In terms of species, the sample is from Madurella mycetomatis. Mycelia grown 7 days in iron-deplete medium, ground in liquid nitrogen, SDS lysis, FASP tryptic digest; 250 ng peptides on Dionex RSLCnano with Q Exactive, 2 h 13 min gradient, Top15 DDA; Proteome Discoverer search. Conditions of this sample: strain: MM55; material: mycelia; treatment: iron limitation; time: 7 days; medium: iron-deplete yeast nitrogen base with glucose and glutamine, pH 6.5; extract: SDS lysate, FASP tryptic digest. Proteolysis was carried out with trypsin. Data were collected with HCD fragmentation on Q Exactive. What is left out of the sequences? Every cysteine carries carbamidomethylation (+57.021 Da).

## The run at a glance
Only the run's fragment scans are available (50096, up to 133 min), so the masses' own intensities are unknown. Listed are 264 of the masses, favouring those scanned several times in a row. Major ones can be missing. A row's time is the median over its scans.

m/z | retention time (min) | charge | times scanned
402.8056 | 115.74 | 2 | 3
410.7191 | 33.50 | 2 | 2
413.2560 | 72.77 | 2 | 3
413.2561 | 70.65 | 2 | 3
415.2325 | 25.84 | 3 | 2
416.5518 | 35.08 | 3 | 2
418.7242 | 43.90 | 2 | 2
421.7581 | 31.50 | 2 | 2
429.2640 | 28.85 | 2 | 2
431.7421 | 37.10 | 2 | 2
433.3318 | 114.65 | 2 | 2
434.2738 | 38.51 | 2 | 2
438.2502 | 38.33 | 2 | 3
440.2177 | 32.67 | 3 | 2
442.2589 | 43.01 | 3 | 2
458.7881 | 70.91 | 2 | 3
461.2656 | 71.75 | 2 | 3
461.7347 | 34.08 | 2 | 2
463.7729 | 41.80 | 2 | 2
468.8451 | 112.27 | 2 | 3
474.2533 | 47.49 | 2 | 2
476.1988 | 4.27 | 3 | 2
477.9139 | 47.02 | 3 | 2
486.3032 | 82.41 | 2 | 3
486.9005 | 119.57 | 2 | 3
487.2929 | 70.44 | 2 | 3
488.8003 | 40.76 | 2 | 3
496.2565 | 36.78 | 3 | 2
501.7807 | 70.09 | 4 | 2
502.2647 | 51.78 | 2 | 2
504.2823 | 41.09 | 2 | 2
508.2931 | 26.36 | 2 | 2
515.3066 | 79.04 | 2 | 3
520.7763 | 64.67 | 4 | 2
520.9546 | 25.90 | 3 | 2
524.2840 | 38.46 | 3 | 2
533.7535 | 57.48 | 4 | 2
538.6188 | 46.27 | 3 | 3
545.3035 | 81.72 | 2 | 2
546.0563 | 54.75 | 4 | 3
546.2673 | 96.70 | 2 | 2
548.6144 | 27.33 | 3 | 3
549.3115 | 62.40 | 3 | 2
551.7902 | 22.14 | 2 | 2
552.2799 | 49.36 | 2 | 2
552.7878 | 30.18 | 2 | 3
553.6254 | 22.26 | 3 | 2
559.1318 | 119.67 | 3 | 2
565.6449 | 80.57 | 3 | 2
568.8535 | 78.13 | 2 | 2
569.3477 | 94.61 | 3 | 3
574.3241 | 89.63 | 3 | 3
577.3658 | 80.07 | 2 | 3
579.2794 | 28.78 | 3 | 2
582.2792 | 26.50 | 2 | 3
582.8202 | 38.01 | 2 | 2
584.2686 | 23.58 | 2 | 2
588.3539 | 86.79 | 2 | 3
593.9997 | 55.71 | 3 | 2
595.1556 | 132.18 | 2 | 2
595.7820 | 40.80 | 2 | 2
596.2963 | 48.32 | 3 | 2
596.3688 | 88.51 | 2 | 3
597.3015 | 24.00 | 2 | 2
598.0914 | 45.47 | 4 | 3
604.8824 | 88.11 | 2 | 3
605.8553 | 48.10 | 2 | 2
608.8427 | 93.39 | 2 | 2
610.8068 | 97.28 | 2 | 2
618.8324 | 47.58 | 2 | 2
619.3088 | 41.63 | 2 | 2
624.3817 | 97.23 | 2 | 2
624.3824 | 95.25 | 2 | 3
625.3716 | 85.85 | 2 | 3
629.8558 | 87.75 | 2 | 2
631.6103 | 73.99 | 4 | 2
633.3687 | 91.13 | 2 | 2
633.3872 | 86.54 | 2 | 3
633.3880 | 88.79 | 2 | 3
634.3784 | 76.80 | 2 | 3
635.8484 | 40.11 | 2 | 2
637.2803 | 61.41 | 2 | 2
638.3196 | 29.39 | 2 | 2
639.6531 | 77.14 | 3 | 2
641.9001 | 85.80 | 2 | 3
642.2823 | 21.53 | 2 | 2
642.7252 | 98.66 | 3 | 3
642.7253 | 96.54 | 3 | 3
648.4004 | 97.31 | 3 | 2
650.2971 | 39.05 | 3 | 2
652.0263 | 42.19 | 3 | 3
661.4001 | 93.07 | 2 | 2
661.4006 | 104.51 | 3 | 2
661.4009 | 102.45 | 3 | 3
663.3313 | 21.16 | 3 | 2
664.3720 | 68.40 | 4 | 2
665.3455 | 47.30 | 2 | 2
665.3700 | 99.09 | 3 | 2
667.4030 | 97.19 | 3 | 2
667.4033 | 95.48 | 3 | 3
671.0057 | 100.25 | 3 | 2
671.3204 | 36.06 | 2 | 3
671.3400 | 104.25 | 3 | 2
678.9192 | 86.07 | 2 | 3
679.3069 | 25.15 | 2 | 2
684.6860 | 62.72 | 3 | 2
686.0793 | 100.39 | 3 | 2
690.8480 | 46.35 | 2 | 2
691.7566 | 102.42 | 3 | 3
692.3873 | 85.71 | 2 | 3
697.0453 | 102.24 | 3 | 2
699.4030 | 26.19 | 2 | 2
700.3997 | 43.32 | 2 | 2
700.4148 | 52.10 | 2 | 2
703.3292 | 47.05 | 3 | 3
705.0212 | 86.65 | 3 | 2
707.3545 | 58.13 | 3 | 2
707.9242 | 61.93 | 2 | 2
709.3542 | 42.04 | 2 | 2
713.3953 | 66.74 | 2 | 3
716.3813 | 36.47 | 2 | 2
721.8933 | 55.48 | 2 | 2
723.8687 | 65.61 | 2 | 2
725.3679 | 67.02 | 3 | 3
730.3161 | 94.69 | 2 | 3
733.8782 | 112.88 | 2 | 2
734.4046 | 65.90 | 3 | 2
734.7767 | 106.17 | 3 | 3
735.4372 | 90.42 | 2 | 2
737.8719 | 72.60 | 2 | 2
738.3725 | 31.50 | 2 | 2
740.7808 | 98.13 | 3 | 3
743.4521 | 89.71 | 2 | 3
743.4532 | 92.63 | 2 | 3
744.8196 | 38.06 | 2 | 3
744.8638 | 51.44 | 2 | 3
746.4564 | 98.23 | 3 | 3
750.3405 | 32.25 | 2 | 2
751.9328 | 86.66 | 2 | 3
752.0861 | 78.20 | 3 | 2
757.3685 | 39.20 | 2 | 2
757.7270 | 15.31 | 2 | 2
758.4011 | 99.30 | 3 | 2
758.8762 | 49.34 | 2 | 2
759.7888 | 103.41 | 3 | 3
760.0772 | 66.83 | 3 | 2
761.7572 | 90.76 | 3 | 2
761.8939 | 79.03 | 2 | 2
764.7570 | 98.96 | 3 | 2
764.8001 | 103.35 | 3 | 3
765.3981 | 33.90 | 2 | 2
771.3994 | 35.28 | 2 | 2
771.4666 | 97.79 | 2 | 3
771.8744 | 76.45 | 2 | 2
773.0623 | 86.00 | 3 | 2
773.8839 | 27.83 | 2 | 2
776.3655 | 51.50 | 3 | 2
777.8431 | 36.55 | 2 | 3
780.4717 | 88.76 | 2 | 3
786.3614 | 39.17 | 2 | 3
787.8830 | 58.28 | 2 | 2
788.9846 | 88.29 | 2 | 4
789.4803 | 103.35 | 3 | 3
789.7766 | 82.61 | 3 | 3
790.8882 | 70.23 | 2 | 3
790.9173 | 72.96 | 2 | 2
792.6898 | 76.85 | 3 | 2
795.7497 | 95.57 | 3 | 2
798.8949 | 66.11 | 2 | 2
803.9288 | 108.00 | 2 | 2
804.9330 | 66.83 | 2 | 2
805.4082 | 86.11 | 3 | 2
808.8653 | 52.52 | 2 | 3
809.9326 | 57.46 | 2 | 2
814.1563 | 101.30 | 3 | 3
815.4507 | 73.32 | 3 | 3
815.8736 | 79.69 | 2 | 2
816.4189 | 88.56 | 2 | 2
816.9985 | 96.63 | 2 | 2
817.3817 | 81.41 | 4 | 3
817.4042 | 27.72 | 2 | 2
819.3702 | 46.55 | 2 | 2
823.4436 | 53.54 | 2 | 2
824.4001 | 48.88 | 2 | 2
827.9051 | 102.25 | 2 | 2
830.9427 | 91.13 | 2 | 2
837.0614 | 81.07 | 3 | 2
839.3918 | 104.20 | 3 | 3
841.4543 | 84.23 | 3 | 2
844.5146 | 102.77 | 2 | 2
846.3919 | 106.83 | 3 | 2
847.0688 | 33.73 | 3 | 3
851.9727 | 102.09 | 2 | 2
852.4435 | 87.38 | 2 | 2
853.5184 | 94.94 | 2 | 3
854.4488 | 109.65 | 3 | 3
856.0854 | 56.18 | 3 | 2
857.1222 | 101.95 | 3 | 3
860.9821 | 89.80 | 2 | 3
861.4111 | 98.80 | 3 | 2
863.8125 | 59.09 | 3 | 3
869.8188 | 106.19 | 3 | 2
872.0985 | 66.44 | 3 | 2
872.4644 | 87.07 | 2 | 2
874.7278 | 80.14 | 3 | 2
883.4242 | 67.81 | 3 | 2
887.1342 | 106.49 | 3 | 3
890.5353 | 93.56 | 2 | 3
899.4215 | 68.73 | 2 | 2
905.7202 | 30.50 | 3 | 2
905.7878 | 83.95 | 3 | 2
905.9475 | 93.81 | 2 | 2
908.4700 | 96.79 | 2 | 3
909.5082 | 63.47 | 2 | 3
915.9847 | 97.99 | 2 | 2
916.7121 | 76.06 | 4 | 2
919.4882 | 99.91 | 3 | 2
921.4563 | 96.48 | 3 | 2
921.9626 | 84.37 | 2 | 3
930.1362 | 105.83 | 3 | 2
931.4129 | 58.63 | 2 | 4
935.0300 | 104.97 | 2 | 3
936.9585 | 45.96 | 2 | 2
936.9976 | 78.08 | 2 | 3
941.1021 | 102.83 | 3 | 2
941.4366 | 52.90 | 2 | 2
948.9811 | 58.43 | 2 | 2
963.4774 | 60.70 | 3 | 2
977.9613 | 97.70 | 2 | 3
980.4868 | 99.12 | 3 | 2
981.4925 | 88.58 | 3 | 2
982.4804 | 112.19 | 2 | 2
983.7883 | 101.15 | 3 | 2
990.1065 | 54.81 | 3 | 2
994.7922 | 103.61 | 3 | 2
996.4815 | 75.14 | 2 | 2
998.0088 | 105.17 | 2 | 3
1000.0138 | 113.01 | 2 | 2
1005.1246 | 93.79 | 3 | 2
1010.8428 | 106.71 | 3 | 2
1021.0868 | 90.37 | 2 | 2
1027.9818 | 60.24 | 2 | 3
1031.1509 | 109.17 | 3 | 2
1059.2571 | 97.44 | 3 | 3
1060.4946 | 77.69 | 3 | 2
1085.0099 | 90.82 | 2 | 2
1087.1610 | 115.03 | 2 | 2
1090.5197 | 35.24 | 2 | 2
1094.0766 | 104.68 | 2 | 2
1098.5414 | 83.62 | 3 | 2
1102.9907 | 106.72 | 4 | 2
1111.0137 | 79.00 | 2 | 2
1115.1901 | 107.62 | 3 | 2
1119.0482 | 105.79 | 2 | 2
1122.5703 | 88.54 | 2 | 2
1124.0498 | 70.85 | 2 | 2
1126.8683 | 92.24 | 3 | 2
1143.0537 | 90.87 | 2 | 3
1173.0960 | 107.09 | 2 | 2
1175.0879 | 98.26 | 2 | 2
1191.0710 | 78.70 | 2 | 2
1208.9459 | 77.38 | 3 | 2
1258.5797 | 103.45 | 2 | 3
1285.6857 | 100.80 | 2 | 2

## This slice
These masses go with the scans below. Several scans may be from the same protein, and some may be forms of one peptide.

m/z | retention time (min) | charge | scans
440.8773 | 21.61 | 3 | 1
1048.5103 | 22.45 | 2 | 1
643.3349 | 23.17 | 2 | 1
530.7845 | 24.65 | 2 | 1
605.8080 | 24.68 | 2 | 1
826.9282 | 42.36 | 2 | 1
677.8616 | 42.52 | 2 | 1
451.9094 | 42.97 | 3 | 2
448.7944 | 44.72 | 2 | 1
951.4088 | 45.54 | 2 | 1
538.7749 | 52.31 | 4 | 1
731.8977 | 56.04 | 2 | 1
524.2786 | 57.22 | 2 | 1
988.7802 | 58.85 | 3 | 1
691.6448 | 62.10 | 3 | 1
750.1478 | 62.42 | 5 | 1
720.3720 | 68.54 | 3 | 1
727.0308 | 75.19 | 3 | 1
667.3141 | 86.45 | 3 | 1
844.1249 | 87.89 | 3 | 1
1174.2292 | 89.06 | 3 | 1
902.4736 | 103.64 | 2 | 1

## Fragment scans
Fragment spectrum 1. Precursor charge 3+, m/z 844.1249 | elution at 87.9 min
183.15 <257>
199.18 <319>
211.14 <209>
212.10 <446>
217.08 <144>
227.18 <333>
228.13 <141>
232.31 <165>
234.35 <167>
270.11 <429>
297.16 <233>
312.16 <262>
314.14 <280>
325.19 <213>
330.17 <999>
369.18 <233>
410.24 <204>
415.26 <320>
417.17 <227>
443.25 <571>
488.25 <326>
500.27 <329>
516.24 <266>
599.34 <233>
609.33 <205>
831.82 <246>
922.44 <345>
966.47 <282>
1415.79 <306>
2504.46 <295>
Ion assignments:
609.33: y5
922.44: y8 +PTD
1415.79: y13
417.17: b4
516.24: b5 +V
Peptide call: FPGDVFPNLKPLLGLPTDYAEVK (0.60)

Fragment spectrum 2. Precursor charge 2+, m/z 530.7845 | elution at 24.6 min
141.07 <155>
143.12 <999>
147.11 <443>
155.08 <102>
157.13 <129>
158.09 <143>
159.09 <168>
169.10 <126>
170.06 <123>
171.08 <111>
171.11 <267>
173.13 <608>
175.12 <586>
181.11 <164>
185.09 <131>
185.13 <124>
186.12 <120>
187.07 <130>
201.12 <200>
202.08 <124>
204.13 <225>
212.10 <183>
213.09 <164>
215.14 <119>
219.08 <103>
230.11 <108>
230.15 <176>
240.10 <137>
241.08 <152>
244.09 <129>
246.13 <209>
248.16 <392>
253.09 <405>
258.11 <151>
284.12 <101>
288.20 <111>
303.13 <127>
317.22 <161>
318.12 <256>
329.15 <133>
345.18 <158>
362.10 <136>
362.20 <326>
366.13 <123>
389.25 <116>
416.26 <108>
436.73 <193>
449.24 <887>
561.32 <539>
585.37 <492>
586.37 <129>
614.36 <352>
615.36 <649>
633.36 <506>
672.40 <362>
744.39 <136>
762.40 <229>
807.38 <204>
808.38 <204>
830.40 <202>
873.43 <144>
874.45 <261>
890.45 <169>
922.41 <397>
Ion assignments:
147.11: y1 +K
248.16: y2 +T
362.20: y3 +N
449.24: y4 +S
633.36: y6 +AL
762.40: y7 +E
890.45: y8 +Q
171.11: b2 +GL
230.15: y2-H2O
345.18: y3-NH3
744.39: y7-H2O
873.43: y8-NH3
436.73: y8-H2O 2+
143.12: a2
303.13: internal SNT
329.15: internal QEA
Peptide call: GLQEALSNTK (0.99)

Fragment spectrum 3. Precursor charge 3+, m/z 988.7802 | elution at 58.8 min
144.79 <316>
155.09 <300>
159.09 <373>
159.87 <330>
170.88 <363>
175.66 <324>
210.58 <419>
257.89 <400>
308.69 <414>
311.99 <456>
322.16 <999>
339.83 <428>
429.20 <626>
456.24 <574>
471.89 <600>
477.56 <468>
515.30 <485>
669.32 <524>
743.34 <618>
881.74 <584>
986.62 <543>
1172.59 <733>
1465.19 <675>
Ion assignments: none
Peptide call: no peptide assigned

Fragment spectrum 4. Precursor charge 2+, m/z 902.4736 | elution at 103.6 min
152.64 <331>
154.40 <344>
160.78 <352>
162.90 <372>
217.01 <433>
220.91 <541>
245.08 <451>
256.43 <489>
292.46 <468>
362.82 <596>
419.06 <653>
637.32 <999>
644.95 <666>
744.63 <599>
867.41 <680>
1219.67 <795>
Ion assignments: none
Peptide call: unassigned

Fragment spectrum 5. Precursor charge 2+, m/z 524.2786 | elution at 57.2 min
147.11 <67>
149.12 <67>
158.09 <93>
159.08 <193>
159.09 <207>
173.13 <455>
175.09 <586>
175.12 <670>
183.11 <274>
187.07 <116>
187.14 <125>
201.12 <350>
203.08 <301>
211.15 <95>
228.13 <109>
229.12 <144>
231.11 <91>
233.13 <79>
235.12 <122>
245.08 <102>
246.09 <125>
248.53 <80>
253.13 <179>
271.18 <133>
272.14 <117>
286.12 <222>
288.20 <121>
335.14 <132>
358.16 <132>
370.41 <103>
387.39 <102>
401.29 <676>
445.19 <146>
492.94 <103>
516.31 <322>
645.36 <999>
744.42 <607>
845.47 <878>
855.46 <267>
Ion assignments:
175.12: y1 +R
288.20: y2 +L
401.29: y3 +L
516.31: y4 +D
645.36: y5 +E
744.42: y6 +V
845.47: y7 +T
203.08: b2 +AM
158.09: y1-NH3
271.18: y2-NH3
286.12: b3-H2O
175.09: a2
173.13: internal TV-CO
183.11: internal TV-H2O
201.12: internal TV
229.12: internal VE
245.08: internal ED
358.16: internal EDL
445.19: internal TVED
Peptide call: AMTVEDLLR (0.99)

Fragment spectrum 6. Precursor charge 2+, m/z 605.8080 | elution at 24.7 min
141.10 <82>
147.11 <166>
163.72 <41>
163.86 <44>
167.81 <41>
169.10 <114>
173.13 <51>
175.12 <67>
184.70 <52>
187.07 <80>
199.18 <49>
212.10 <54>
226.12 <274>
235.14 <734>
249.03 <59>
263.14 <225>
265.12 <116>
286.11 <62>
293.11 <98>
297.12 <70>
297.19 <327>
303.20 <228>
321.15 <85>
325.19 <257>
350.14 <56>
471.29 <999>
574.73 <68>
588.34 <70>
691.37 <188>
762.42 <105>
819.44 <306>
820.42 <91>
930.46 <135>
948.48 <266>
Ion assignments:
147.11: y1 +K
303.20: y3 +GV
471.29: y5 +PA
691.37: y7 +GY
762.42: y8 +A
819.44: y9 +G
948.48: y10 +E
263.14: b2 +VY
930.46: y10-H2O
235.14: a2
141.10: internal PA-CO
169.10: internal PA
187.07: internal EG
226.12: internal PAG
265.12: internal YE-CO
293.11: internal YE
325.19: internal PAGV
Peptide call: VYEGAGYPAGVK (0.99)

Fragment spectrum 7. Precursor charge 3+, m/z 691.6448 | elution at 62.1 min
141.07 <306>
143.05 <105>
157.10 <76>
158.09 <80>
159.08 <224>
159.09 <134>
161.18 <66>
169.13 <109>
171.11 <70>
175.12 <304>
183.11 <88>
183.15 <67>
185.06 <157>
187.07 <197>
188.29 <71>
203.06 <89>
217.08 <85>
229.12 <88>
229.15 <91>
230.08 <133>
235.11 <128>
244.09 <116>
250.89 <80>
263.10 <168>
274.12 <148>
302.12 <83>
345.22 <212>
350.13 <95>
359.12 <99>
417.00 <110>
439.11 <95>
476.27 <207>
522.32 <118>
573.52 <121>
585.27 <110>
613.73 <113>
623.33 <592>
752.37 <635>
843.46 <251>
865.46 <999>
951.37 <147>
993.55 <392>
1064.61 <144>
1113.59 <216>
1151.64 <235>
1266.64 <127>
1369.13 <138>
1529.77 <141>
Ion assignments:
175.12: y1 +R
345.22: y3 +GL
476.27: y4 +M
623.33: y5 +F
752.37: y6 +E
865.46: y7 +L
993.55: y8 +K
1064.61: y9 +A
1151.64: y10 +S
1266.64: y11 +D
187.07: b2 +AD
158.09: y1-NH3
159.08: a2
171.11: internal GL
185.06: internal DS-H2O
203.06: internal DS
230.08: internal DN
235.11: internal DF-CO
244.09: internal NE
263.10: internal DF
350.13: internal FDS
359.12: internal DNE
Peptide call: ADDNEDFDSAKLEFMGLR (0.99)

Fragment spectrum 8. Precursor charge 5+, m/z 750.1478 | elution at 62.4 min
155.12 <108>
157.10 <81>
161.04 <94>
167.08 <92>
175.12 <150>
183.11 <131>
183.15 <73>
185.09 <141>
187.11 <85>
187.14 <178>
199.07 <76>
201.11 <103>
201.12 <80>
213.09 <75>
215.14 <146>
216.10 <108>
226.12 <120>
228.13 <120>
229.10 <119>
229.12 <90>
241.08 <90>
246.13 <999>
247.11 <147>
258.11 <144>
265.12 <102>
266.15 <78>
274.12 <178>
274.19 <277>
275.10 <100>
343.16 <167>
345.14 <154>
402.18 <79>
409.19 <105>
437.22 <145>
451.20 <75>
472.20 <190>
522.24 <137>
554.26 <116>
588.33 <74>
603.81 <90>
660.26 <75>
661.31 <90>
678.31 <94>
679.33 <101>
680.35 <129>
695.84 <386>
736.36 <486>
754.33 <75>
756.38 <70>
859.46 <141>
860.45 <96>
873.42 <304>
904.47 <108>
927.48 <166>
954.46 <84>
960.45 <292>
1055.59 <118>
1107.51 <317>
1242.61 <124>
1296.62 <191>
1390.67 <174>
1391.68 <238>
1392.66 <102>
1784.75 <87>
Ion assignments:
175.12: y1 +R
274.19: y2 +V
736.36: y6
873.42: y7 +H
437.22: y7 2+
960.45: y8 +S
1107.51: y9 +F
554.26: y9 2+
1390.67: y12 +PSV
695.84: y12 2+
274.12: b2 +CL
402.18: b3 +Q
246.13: a2
157.10: internal PS-CO
167.08: internal PS-H2O
185.09: internal PS
187.11: internal SV
213.09: internal DP
216.10: internal QS
228.13: internal LN
343.16: internal NLD
678.31: internal PLQSDH
1391.68: y12 M+1
Peptide call: CLQYEETHPLQSDHYLNLDPSVFSHGEFEVR (0.90)

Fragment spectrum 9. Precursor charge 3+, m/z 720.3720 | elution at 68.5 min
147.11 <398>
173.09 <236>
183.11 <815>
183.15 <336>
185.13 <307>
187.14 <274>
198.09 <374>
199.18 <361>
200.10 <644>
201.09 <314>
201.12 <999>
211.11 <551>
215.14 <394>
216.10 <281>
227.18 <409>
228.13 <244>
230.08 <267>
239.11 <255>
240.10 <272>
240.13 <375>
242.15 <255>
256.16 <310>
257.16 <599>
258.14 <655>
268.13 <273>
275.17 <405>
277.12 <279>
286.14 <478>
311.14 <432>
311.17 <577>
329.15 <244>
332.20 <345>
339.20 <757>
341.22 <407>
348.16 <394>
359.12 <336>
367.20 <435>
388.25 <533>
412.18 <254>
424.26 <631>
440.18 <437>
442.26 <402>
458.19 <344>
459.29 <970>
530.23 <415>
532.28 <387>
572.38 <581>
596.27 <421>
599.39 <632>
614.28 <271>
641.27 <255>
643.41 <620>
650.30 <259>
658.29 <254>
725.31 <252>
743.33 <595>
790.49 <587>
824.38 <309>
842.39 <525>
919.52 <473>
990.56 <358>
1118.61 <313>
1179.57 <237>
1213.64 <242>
Ion assignments:
147.11: y1 +K
275.17: y2 +Q
388.25: y3 +L
459.29: y4 +A
572.38: y5 +L
643.41: y6 +A
790.49: y7 +F
919.52: y8 +E
990.56: y9 +A
1118.61: y10 +Q
286.14: b3 +EVG
614.28: b7
743.33: b8 +E
842.39: b9 +V
257.16: y2-H2O
442.26: y4-NH3
211.11: b2-H2O
268.13: b3-H2O
367.20: b4-H2O
596.27: b7-H2O
725.31: b8-H2O
824.38: b9-H2O
201.12: a2
258.14: a3
173.09: internal AE-CO
185.13: internal AL
200.10: internal AQ
201.09: internal AE
230.08: internal GGD
242.15: internal LQ
256.16: internal VGV
277.12: internal EF
311.14: internal QAE-H2O
329.15: internal QAE
332.20: internal FAL
348.16: internal AEF
359.12: internal GGDE
Peptide call: EVGVGGDEVAQQAEFALALQK (0.99)

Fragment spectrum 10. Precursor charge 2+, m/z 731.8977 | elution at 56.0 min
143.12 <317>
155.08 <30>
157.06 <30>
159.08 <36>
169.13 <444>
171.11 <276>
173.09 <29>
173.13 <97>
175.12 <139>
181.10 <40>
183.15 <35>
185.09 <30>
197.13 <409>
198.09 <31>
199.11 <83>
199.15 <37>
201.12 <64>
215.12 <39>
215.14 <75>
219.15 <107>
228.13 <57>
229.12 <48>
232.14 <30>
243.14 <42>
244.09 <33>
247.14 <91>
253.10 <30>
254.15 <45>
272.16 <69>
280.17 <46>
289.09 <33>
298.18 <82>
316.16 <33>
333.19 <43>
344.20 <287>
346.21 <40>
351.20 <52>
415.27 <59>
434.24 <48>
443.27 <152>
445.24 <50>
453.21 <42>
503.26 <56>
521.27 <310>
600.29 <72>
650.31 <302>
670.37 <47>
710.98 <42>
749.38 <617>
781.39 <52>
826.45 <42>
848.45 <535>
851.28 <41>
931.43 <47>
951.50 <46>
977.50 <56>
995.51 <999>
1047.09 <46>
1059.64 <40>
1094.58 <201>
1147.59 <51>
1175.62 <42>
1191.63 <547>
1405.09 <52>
Ion assignments:
175.12: y1 +R
232.14: y2 +G
333.19: y3 +T
434.24: y4 +T
521.27: y5 +S
650.31: y6 +E
749.38: y7 +V
848.45: y8 +V
995.51: y9 +F
1094.58: y10 +V
1191.63: y11 +P
171.11: b2 +GI
272.16: b3 +T
215.12: y2-NH3
503.26: y5-H2O
977.50: y9-H2O
254.15: b3-H2O
351.20: b4-H2O
143.12: a2
159.08: internal TG
169.13: internal PV-CO
181.10: internal TP-H2O
197.13: internal PV
199.11: internal TP
199.15: internal VV
201.12: internal VE-CO
215.14: internal IT
219.15: internal VF-CO
229.12: internal VE
247.14: internal VF
280.17: internal TPV-H2O
298.18: internal TPV
344.20: internal PVF
346.21: internal VFV
443.27: internal PVFV
445.24: internal TPVF
Peptide call: GITPVFVVESTTGR (0.99)

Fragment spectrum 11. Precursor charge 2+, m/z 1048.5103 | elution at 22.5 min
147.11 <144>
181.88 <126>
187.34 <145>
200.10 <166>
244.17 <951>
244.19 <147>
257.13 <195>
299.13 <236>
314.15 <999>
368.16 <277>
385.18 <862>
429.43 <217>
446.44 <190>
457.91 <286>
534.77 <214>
Ion assignments:
147.11: y1 +K
244.17: y2 +P
314.15: b3 +NAQ
385.18: b4 +A
368.16: b4-NH3
200.10: internal AQ
257.13: internal QQ
Peptide call: NAQAIQQAAGNSANQAAAGDPK (0.60)

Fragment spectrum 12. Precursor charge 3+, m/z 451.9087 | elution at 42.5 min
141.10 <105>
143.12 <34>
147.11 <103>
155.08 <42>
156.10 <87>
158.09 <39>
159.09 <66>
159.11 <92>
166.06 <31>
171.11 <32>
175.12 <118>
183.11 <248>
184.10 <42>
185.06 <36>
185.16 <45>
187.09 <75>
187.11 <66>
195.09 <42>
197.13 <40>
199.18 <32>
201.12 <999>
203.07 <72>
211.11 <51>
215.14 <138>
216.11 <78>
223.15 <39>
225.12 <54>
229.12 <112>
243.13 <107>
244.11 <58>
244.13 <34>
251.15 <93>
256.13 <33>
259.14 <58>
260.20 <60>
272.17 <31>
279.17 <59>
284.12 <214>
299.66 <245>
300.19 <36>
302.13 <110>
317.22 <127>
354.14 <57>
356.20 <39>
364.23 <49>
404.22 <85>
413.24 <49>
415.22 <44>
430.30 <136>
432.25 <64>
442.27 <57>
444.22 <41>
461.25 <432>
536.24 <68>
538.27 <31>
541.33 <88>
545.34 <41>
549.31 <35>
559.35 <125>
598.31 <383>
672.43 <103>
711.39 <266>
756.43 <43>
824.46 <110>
Ion assignments:
175.12: y1 +R
404.22: y4 +GAT
461.25: y5 +G
598.31: y6 +H
299.66: y6 2+
711.39: y7 +L
356.20: y7 2+
824.46: y8 +I
229.12: b2 +DL
158.09: y1-NH3
259.14: y2-NH3
444.22: y5-NH3
211.11: b2-H2O
201.12: a2
159.11: internal SV-CO
185.06: internal DS-H2O
187.11: internal SV
195.09: internal HG
203.07: internal DS
223.15: internal LH-CO
251.15: internal LH
284.12: internal DSV-H2O
300.19: internal SVI
302.13: internal DSV
364.23: internal ILH
415.22: internal LDSV
Peptide call: DLDSVILHGGATR (0.99)

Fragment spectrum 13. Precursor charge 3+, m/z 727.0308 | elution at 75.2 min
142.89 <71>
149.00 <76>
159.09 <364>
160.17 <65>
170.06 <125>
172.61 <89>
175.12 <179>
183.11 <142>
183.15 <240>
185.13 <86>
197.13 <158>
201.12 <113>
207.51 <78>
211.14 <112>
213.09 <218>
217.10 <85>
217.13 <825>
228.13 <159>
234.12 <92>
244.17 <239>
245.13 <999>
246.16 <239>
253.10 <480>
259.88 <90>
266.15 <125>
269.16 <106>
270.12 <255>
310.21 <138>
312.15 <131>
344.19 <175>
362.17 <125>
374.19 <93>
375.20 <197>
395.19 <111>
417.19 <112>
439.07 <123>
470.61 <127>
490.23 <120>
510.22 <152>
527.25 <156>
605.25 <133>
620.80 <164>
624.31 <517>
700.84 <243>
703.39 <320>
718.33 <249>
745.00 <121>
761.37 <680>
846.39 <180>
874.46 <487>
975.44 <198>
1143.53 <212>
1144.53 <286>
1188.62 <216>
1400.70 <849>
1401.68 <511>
Ion assignments:
175.12: y1 +R
624.31: y5
761.37: y6 +H
874.46: y7 +L
1188.62: y10 +SNL
1400.70: y12 +PD
700.84: y12 2+
270.12: b2-H2O
417.19: b3-H2O
527.25: internal PDSNL
159.09: Imm-W
Peptide call: WTFPFVPDSNLLHGQTYR picked at isotope +1 (0.90)

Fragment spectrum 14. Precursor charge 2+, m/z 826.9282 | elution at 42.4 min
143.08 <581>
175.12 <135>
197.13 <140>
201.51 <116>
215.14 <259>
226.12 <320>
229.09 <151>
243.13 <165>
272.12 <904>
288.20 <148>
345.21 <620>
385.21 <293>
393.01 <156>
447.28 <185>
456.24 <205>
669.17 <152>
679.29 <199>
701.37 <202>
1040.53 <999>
Ion assignments:
345.21: y3 +PTK
701.37: y7
1040.53: y10 +PQN
143.08: b2 +AA
272.12: b3 +E
385.21: b4 +L
456.24: y4-H2O
215.14: internal EL-CO
226.12: internal PQ
229.09: internal NGG
243.13: internal EL
Peptide call: AAELLDPQNGGLEPTK (0.90)

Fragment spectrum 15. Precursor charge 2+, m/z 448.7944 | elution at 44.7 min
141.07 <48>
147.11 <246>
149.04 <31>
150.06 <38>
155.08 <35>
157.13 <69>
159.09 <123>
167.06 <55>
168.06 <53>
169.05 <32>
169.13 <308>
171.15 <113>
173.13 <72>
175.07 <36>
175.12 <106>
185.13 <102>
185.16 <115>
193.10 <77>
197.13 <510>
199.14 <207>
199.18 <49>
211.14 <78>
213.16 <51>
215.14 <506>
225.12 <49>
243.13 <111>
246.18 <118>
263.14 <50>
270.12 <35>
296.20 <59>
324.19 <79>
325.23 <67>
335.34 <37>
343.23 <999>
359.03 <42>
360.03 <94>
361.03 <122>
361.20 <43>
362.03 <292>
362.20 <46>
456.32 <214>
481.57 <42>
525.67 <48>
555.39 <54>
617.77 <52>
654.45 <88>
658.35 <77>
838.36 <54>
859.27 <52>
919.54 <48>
Ion assignments:
147.11: y1 +K
246.18: y2 +V
343.23: y3 +P
456.32: y4 +I
555.39: y5 +V
654.45: y6 +V
243.13: b2 +EL
325.23: y3-H2O
225.12: b2-H2O
324.19: b3-H2O
215.14: a2
169.13: internal PV-CO
171.15: internal VV-CO
185.16: internal LV-CO
197.13: internal PV
199.14: internal VV
211.14: internal IP
213.16: internal LV
Peptide call: ELVVIPVK (0.99)

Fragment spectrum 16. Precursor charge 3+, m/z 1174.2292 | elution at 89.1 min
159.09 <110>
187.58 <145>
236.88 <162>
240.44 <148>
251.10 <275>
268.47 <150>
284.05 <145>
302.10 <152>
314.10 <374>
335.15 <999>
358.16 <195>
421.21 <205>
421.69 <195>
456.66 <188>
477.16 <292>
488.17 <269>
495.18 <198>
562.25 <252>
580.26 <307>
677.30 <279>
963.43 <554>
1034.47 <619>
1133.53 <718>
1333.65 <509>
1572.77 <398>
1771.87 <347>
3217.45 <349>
Ion assignments:
335.15: y2 +CR
677.30: y6
963.43: y10
1034.47: y11 +A
1133.53: y12 +V
1333.65: y14 +SI
1771.87: y18
358.16: b3 +IED
251.10: internal SY
302.10: internal DDA
159.09: Imm-W
Peptide call: IEDSYIWDDAVIGDGVSITHSIVAGSAAVGADCR picked at isotope +1 (0.60)

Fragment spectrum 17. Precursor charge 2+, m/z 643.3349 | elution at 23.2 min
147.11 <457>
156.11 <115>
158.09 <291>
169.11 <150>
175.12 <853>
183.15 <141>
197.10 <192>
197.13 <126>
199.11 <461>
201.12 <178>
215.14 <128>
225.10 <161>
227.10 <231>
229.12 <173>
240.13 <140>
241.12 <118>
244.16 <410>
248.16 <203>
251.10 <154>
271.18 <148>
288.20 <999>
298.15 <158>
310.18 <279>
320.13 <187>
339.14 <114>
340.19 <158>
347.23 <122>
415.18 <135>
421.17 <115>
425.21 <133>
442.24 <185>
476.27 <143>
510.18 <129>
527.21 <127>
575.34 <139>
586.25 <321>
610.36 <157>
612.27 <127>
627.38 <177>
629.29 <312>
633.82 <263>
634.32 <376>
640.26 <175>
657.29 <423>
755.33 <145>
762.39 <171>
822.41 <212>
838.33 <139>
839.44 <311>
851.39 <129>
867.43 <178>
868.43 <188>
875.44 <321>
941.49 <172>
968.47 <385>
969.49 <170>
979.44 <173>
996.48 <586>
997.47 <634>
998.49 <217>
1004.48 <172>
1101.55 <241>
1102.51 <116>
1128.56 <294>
Ion assignments:
147.11: y1 +K
248.16: y2 +T
347.23: y3 +V
476.27: y4 +E
575.34: y5 +V
875.44: y8 +NGE
1004.48: y9 +E
1101.55: y10 +P
634.32: precursor-H2O 2+
Peptide call: LAPENGEVEVTK (0.90)

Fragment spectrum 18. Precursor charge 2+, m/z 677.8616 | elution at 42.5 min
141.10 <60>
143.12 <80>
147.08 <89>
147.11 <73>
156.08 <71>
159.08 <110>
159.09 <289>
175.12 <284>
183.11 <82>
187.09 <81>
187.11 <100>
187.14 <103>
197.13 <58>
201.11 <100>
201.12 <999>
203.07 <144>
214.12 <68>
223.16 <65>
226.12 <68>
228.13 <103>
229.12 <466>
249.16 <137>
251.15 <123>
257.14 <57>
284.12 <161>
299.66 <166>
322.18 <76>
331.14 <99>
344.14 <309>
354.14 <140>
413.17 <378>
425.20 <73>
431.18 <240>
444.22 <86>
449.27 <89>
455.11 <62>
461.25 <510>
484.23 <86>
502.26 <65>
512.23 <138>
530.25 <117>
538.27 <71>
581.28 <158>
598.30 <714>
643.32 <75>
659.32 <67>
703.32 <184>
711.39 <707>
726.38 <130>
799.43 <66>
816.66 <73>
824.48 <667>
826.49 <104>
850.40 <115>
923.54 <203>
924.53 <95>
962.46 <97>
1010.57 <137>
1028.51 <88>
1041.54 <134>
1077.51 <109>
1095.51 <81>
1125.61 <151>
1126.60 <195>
Ion assignments:
175.12: y1 +R
461.25: y5
598.30: y6 +H
299.66: y6 2+
711.39: y7 +L
824.48: y8 +I
923.54: y9 +V
1010.57: y10 +S
1125.61: y11 +D
229.12: b2 +DL
344.14: b3 +D
431.18: b4 +S
530.25: b5 +V
643.32: b6 +I
444.22: y5-NH3
581.28: y6-NH3
413.17: b4-H2O
512.23: b5-H2O
201.12: a2
187.11: internal SV
203.07: internal DS
223.16: internal LH-CO
251.15: internal LH
1126.60: y11 M+1
Peptide call: DLDSVILHGGATR picked at isotope +1 (0.99)

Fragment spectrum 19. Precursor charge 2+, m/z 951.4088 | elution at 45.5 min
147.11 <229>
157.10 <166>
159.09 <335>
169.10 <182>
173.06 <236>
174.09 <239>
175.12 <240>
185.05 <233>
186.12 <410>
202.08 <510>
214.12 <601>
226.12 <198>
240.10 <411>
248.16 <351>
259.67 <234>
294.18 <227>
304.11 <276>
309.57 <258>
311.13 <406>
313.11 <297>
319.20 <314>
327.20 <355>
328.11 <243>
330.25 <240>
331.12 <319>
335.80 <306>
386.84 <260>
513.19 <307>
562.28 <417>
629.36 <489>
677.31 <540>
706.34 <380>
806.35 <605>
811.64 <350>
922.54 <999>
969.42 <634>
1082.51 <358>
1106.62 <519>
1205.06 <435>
Ion assignments:
147.11: y1 +K
248.16: y2 +T
319.20: y3 +A
562.28: y6 +GAD
677.31: y7 +D
806.35: y8 +E
969.42: y9 +Y
1082.51: y10 +L
202.08: b2 +NS
331.12: b3 +E
185.05: b2-NH3
313.11: b3-H2O
174.09: a2
304.11: internal TSD
159.09: Imm-W
Peptide call: NSETSDWLYEDGADATK (0.99)

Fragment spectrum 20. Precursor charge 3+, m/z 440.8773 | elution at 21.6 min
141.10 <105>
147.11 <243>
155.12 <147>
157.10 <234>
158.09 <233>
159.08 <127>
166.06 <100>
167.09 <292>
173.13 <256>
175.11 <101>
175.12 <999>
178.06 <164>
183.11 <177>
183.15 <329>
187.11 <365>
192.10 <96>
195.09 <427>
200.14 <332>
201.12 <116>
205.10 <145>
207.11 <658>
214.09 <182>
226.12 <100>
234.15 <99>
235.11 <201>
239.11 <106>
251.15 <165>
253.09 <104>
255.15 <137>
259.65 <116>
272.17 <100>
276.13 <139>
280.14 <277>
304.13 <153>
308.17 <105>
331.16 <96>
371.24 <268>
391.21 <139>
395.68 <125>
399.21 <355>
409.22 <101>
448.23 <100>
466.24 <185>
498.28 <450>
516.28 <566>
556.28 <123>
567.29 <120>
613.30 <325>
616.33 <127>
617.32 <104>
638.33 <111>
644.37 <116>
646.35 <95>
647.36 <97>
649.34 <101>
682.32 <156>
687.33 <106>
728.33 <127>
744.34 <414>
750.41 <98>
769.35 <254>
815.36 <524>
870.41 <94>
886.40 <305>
Ion assignments:
175.12: y1 +R
399.21: y3 +SH
498.28: y4 +V
613.30: y5 +D
728.33: y6 +D
815.36: y7 +S
886.40: y8 +A
201.12: b2 +LS
158.09: y1-NH3
183.11: b2-H2O
173.13: a2
Peptide call: LSSFASDDVSHR (0.99)

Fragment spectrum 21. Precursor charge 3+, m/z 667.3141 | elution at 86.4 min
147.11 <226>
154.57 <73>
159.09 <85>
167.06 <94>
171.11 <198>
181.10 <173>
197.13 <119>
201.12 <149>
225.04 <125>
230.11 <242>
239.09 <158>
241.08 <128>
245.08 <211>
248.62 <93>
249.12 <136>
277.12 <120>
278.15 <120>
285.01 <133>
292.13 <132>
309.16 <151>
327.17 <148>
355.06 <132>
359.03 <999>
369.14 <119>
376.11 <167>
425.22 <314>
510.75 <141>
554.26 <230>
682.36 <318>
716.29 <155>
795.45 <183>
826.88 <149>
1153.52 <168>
Ion assignments:
147.11: y1 +K
278.15: y2 +M
425.22: y3 +F
554.26: y4 +E
682.36: y5 +K
795.45: y6 +L
716.29: b6
1153.52: y9-NH3
826.88: y13-NH3 2+
309.16: internal PTQ-H2O
327.17: internal PTQ
Peptide call: MPTQEEIDEMLKEFMK picked at isotope +1 (0.90)

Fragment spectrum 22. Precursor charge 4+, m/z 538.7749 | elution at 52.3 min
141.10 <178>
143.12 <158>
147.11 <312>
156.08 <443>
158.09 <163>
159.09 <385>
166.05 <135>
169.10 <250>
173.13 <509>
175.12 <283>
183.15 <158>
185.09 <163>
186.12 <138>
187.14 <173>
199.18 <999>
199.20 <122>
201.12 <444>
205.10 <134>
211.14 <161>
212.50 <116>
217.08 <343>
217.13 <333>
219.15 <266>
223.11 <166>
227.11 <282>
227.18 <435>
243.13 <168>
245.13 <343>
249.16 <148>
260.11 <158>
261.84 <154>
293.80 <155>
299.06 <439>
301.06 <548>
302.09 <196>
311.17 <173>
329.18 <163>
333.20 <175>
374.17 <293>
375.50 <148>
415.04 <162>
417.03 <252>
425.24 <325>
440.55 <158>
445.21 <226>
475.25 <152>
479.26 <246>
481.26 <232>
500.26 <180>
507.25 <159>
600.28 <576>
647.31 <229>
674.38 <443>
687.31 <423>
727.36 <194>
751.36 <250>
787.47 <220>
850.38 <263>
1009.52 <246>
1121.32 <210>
Ion assignments: none
Peptide call: no peptide assigned

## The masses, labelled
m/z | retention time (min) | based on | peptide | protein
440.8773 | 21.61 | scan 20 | LSSFASDDVSHR | Mannose-1-phosphate guanyltransferase (A0A175W5R0)
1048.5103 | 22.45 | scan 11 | NAQAIQQAAGNSANQAAAGDPK (uncertain) | non-specific serine/threonine protein kinase (A0A175W4K1), if the peptide is right
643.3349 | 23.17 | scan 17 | LAPENGEVEVTK | Hypoxia up-regulated protein 1 (A0A175VQ26)
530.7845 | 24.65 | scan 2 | GLQEALSNTK | Hypoxia up-regulated protein 1 (A0A175VQ26)
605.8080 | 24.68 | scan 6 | VYEGAGYPAGVK | Hypoxia up-regulated protein 1 (A0A175VQ26)
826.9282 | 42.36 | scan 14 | AAELLDPQNGGLEPTK | Mannose-1-phosphate guanyltransferase (A0A175W5R0)
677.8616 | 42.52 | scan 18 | DLDSVILHGGATR picked at isotope +1 | Hypoxia up-regulated protein 1 (A0A175VQ26)
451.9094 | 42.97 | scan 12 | DLDSVILHGGATR | Hypoxia up-regulated protein 1 (A0A175VQ26)
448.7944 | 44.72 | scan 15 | ELVVIPVK | Hypoxia up-regulated protein 1 (A0A175VQ26)
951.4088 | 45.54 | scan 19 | NSETSDWLYEDGADATK | Hypoxia up-regulated protein 1 (A0A175VQ26)
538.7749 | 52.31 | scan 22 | not assigned | -
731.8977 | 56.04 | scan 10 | GITPVFVVESTTGR | Mannose-1-phosphate guanyltransferase (A0A175W5R0)
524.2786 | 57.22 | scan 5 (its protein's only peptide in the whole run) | AMTVEDLLR | Mitochondrial protein import protein ZIM17 (A0A175WB26) (rests on one peptide)
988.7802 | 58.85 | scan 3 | not assigned | -
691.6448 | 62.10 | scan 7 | ADDNEDFDSAKLEFMGLR | Mannose-1-phosphate guanyltransferase (A0A175W5R0)
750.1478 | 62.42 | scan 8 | CLQYEETHPLQSDHYLNLDPSVFSHGEFEVR | Mannose-1-phosphate guanyltransferase (A0A175W5R0)
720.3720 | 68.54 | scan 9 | EVGVGGDEVAQQAEFALALQK | Mannose-1-phosphate guanyltransferase (A0A175W5R0)
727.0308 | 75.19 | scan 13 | WTFPFVPDSNLLHGQTYR picked at isotope +1 | Mannose-1-phosphate guanyltransferase (A0A175W5R0)
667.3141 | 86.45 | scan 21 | MPTQEEIDEMLKEFMK picked at isotope +1 | Hypoxia up-regulated protein 1 (A0A175VQ26)
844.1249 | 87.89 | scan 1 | FPGDVFPNLKPLLGLPTDYAEVK (uncertain) | Hypoxia up-regulated protein 1 (A0A175VQ26), if the peptide is right
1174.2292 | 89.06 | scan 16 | IEDSYIWDDAVIGDGVSITHSIVAGSAAVGADCR picked at isotope +1 (uncertain) | Mannose-1-phosphate guanyltransferase (A0A175W5R0), if the peptide is right
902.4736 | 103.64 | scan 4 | not assigned | -

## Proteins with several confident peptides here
- Scans 2, 6, 12, 15, 17, 18, 19 and 21: 7 peptides of Hypoxia up-regulated protein 1 (MMYC01_209757, A0A175VQ26). These scans cover residues 398-410, 460-471, 562-573, 660-667, 742-758, 791-800 and 985-1000 of its 1027 residues. Scan 1 may belong here too.
- Scans 7, 8, 9, 10, 13, 14 and 20: 7 peptides of Mannose-1-phosphate guanyltransferase (MMYC01_204006, A0A175W5R0). These scans cover residues 191-235, 312-329, 541-552, 569-586, 608-623 and 641-661 of its 758 residues. Scan 16 may belong here too.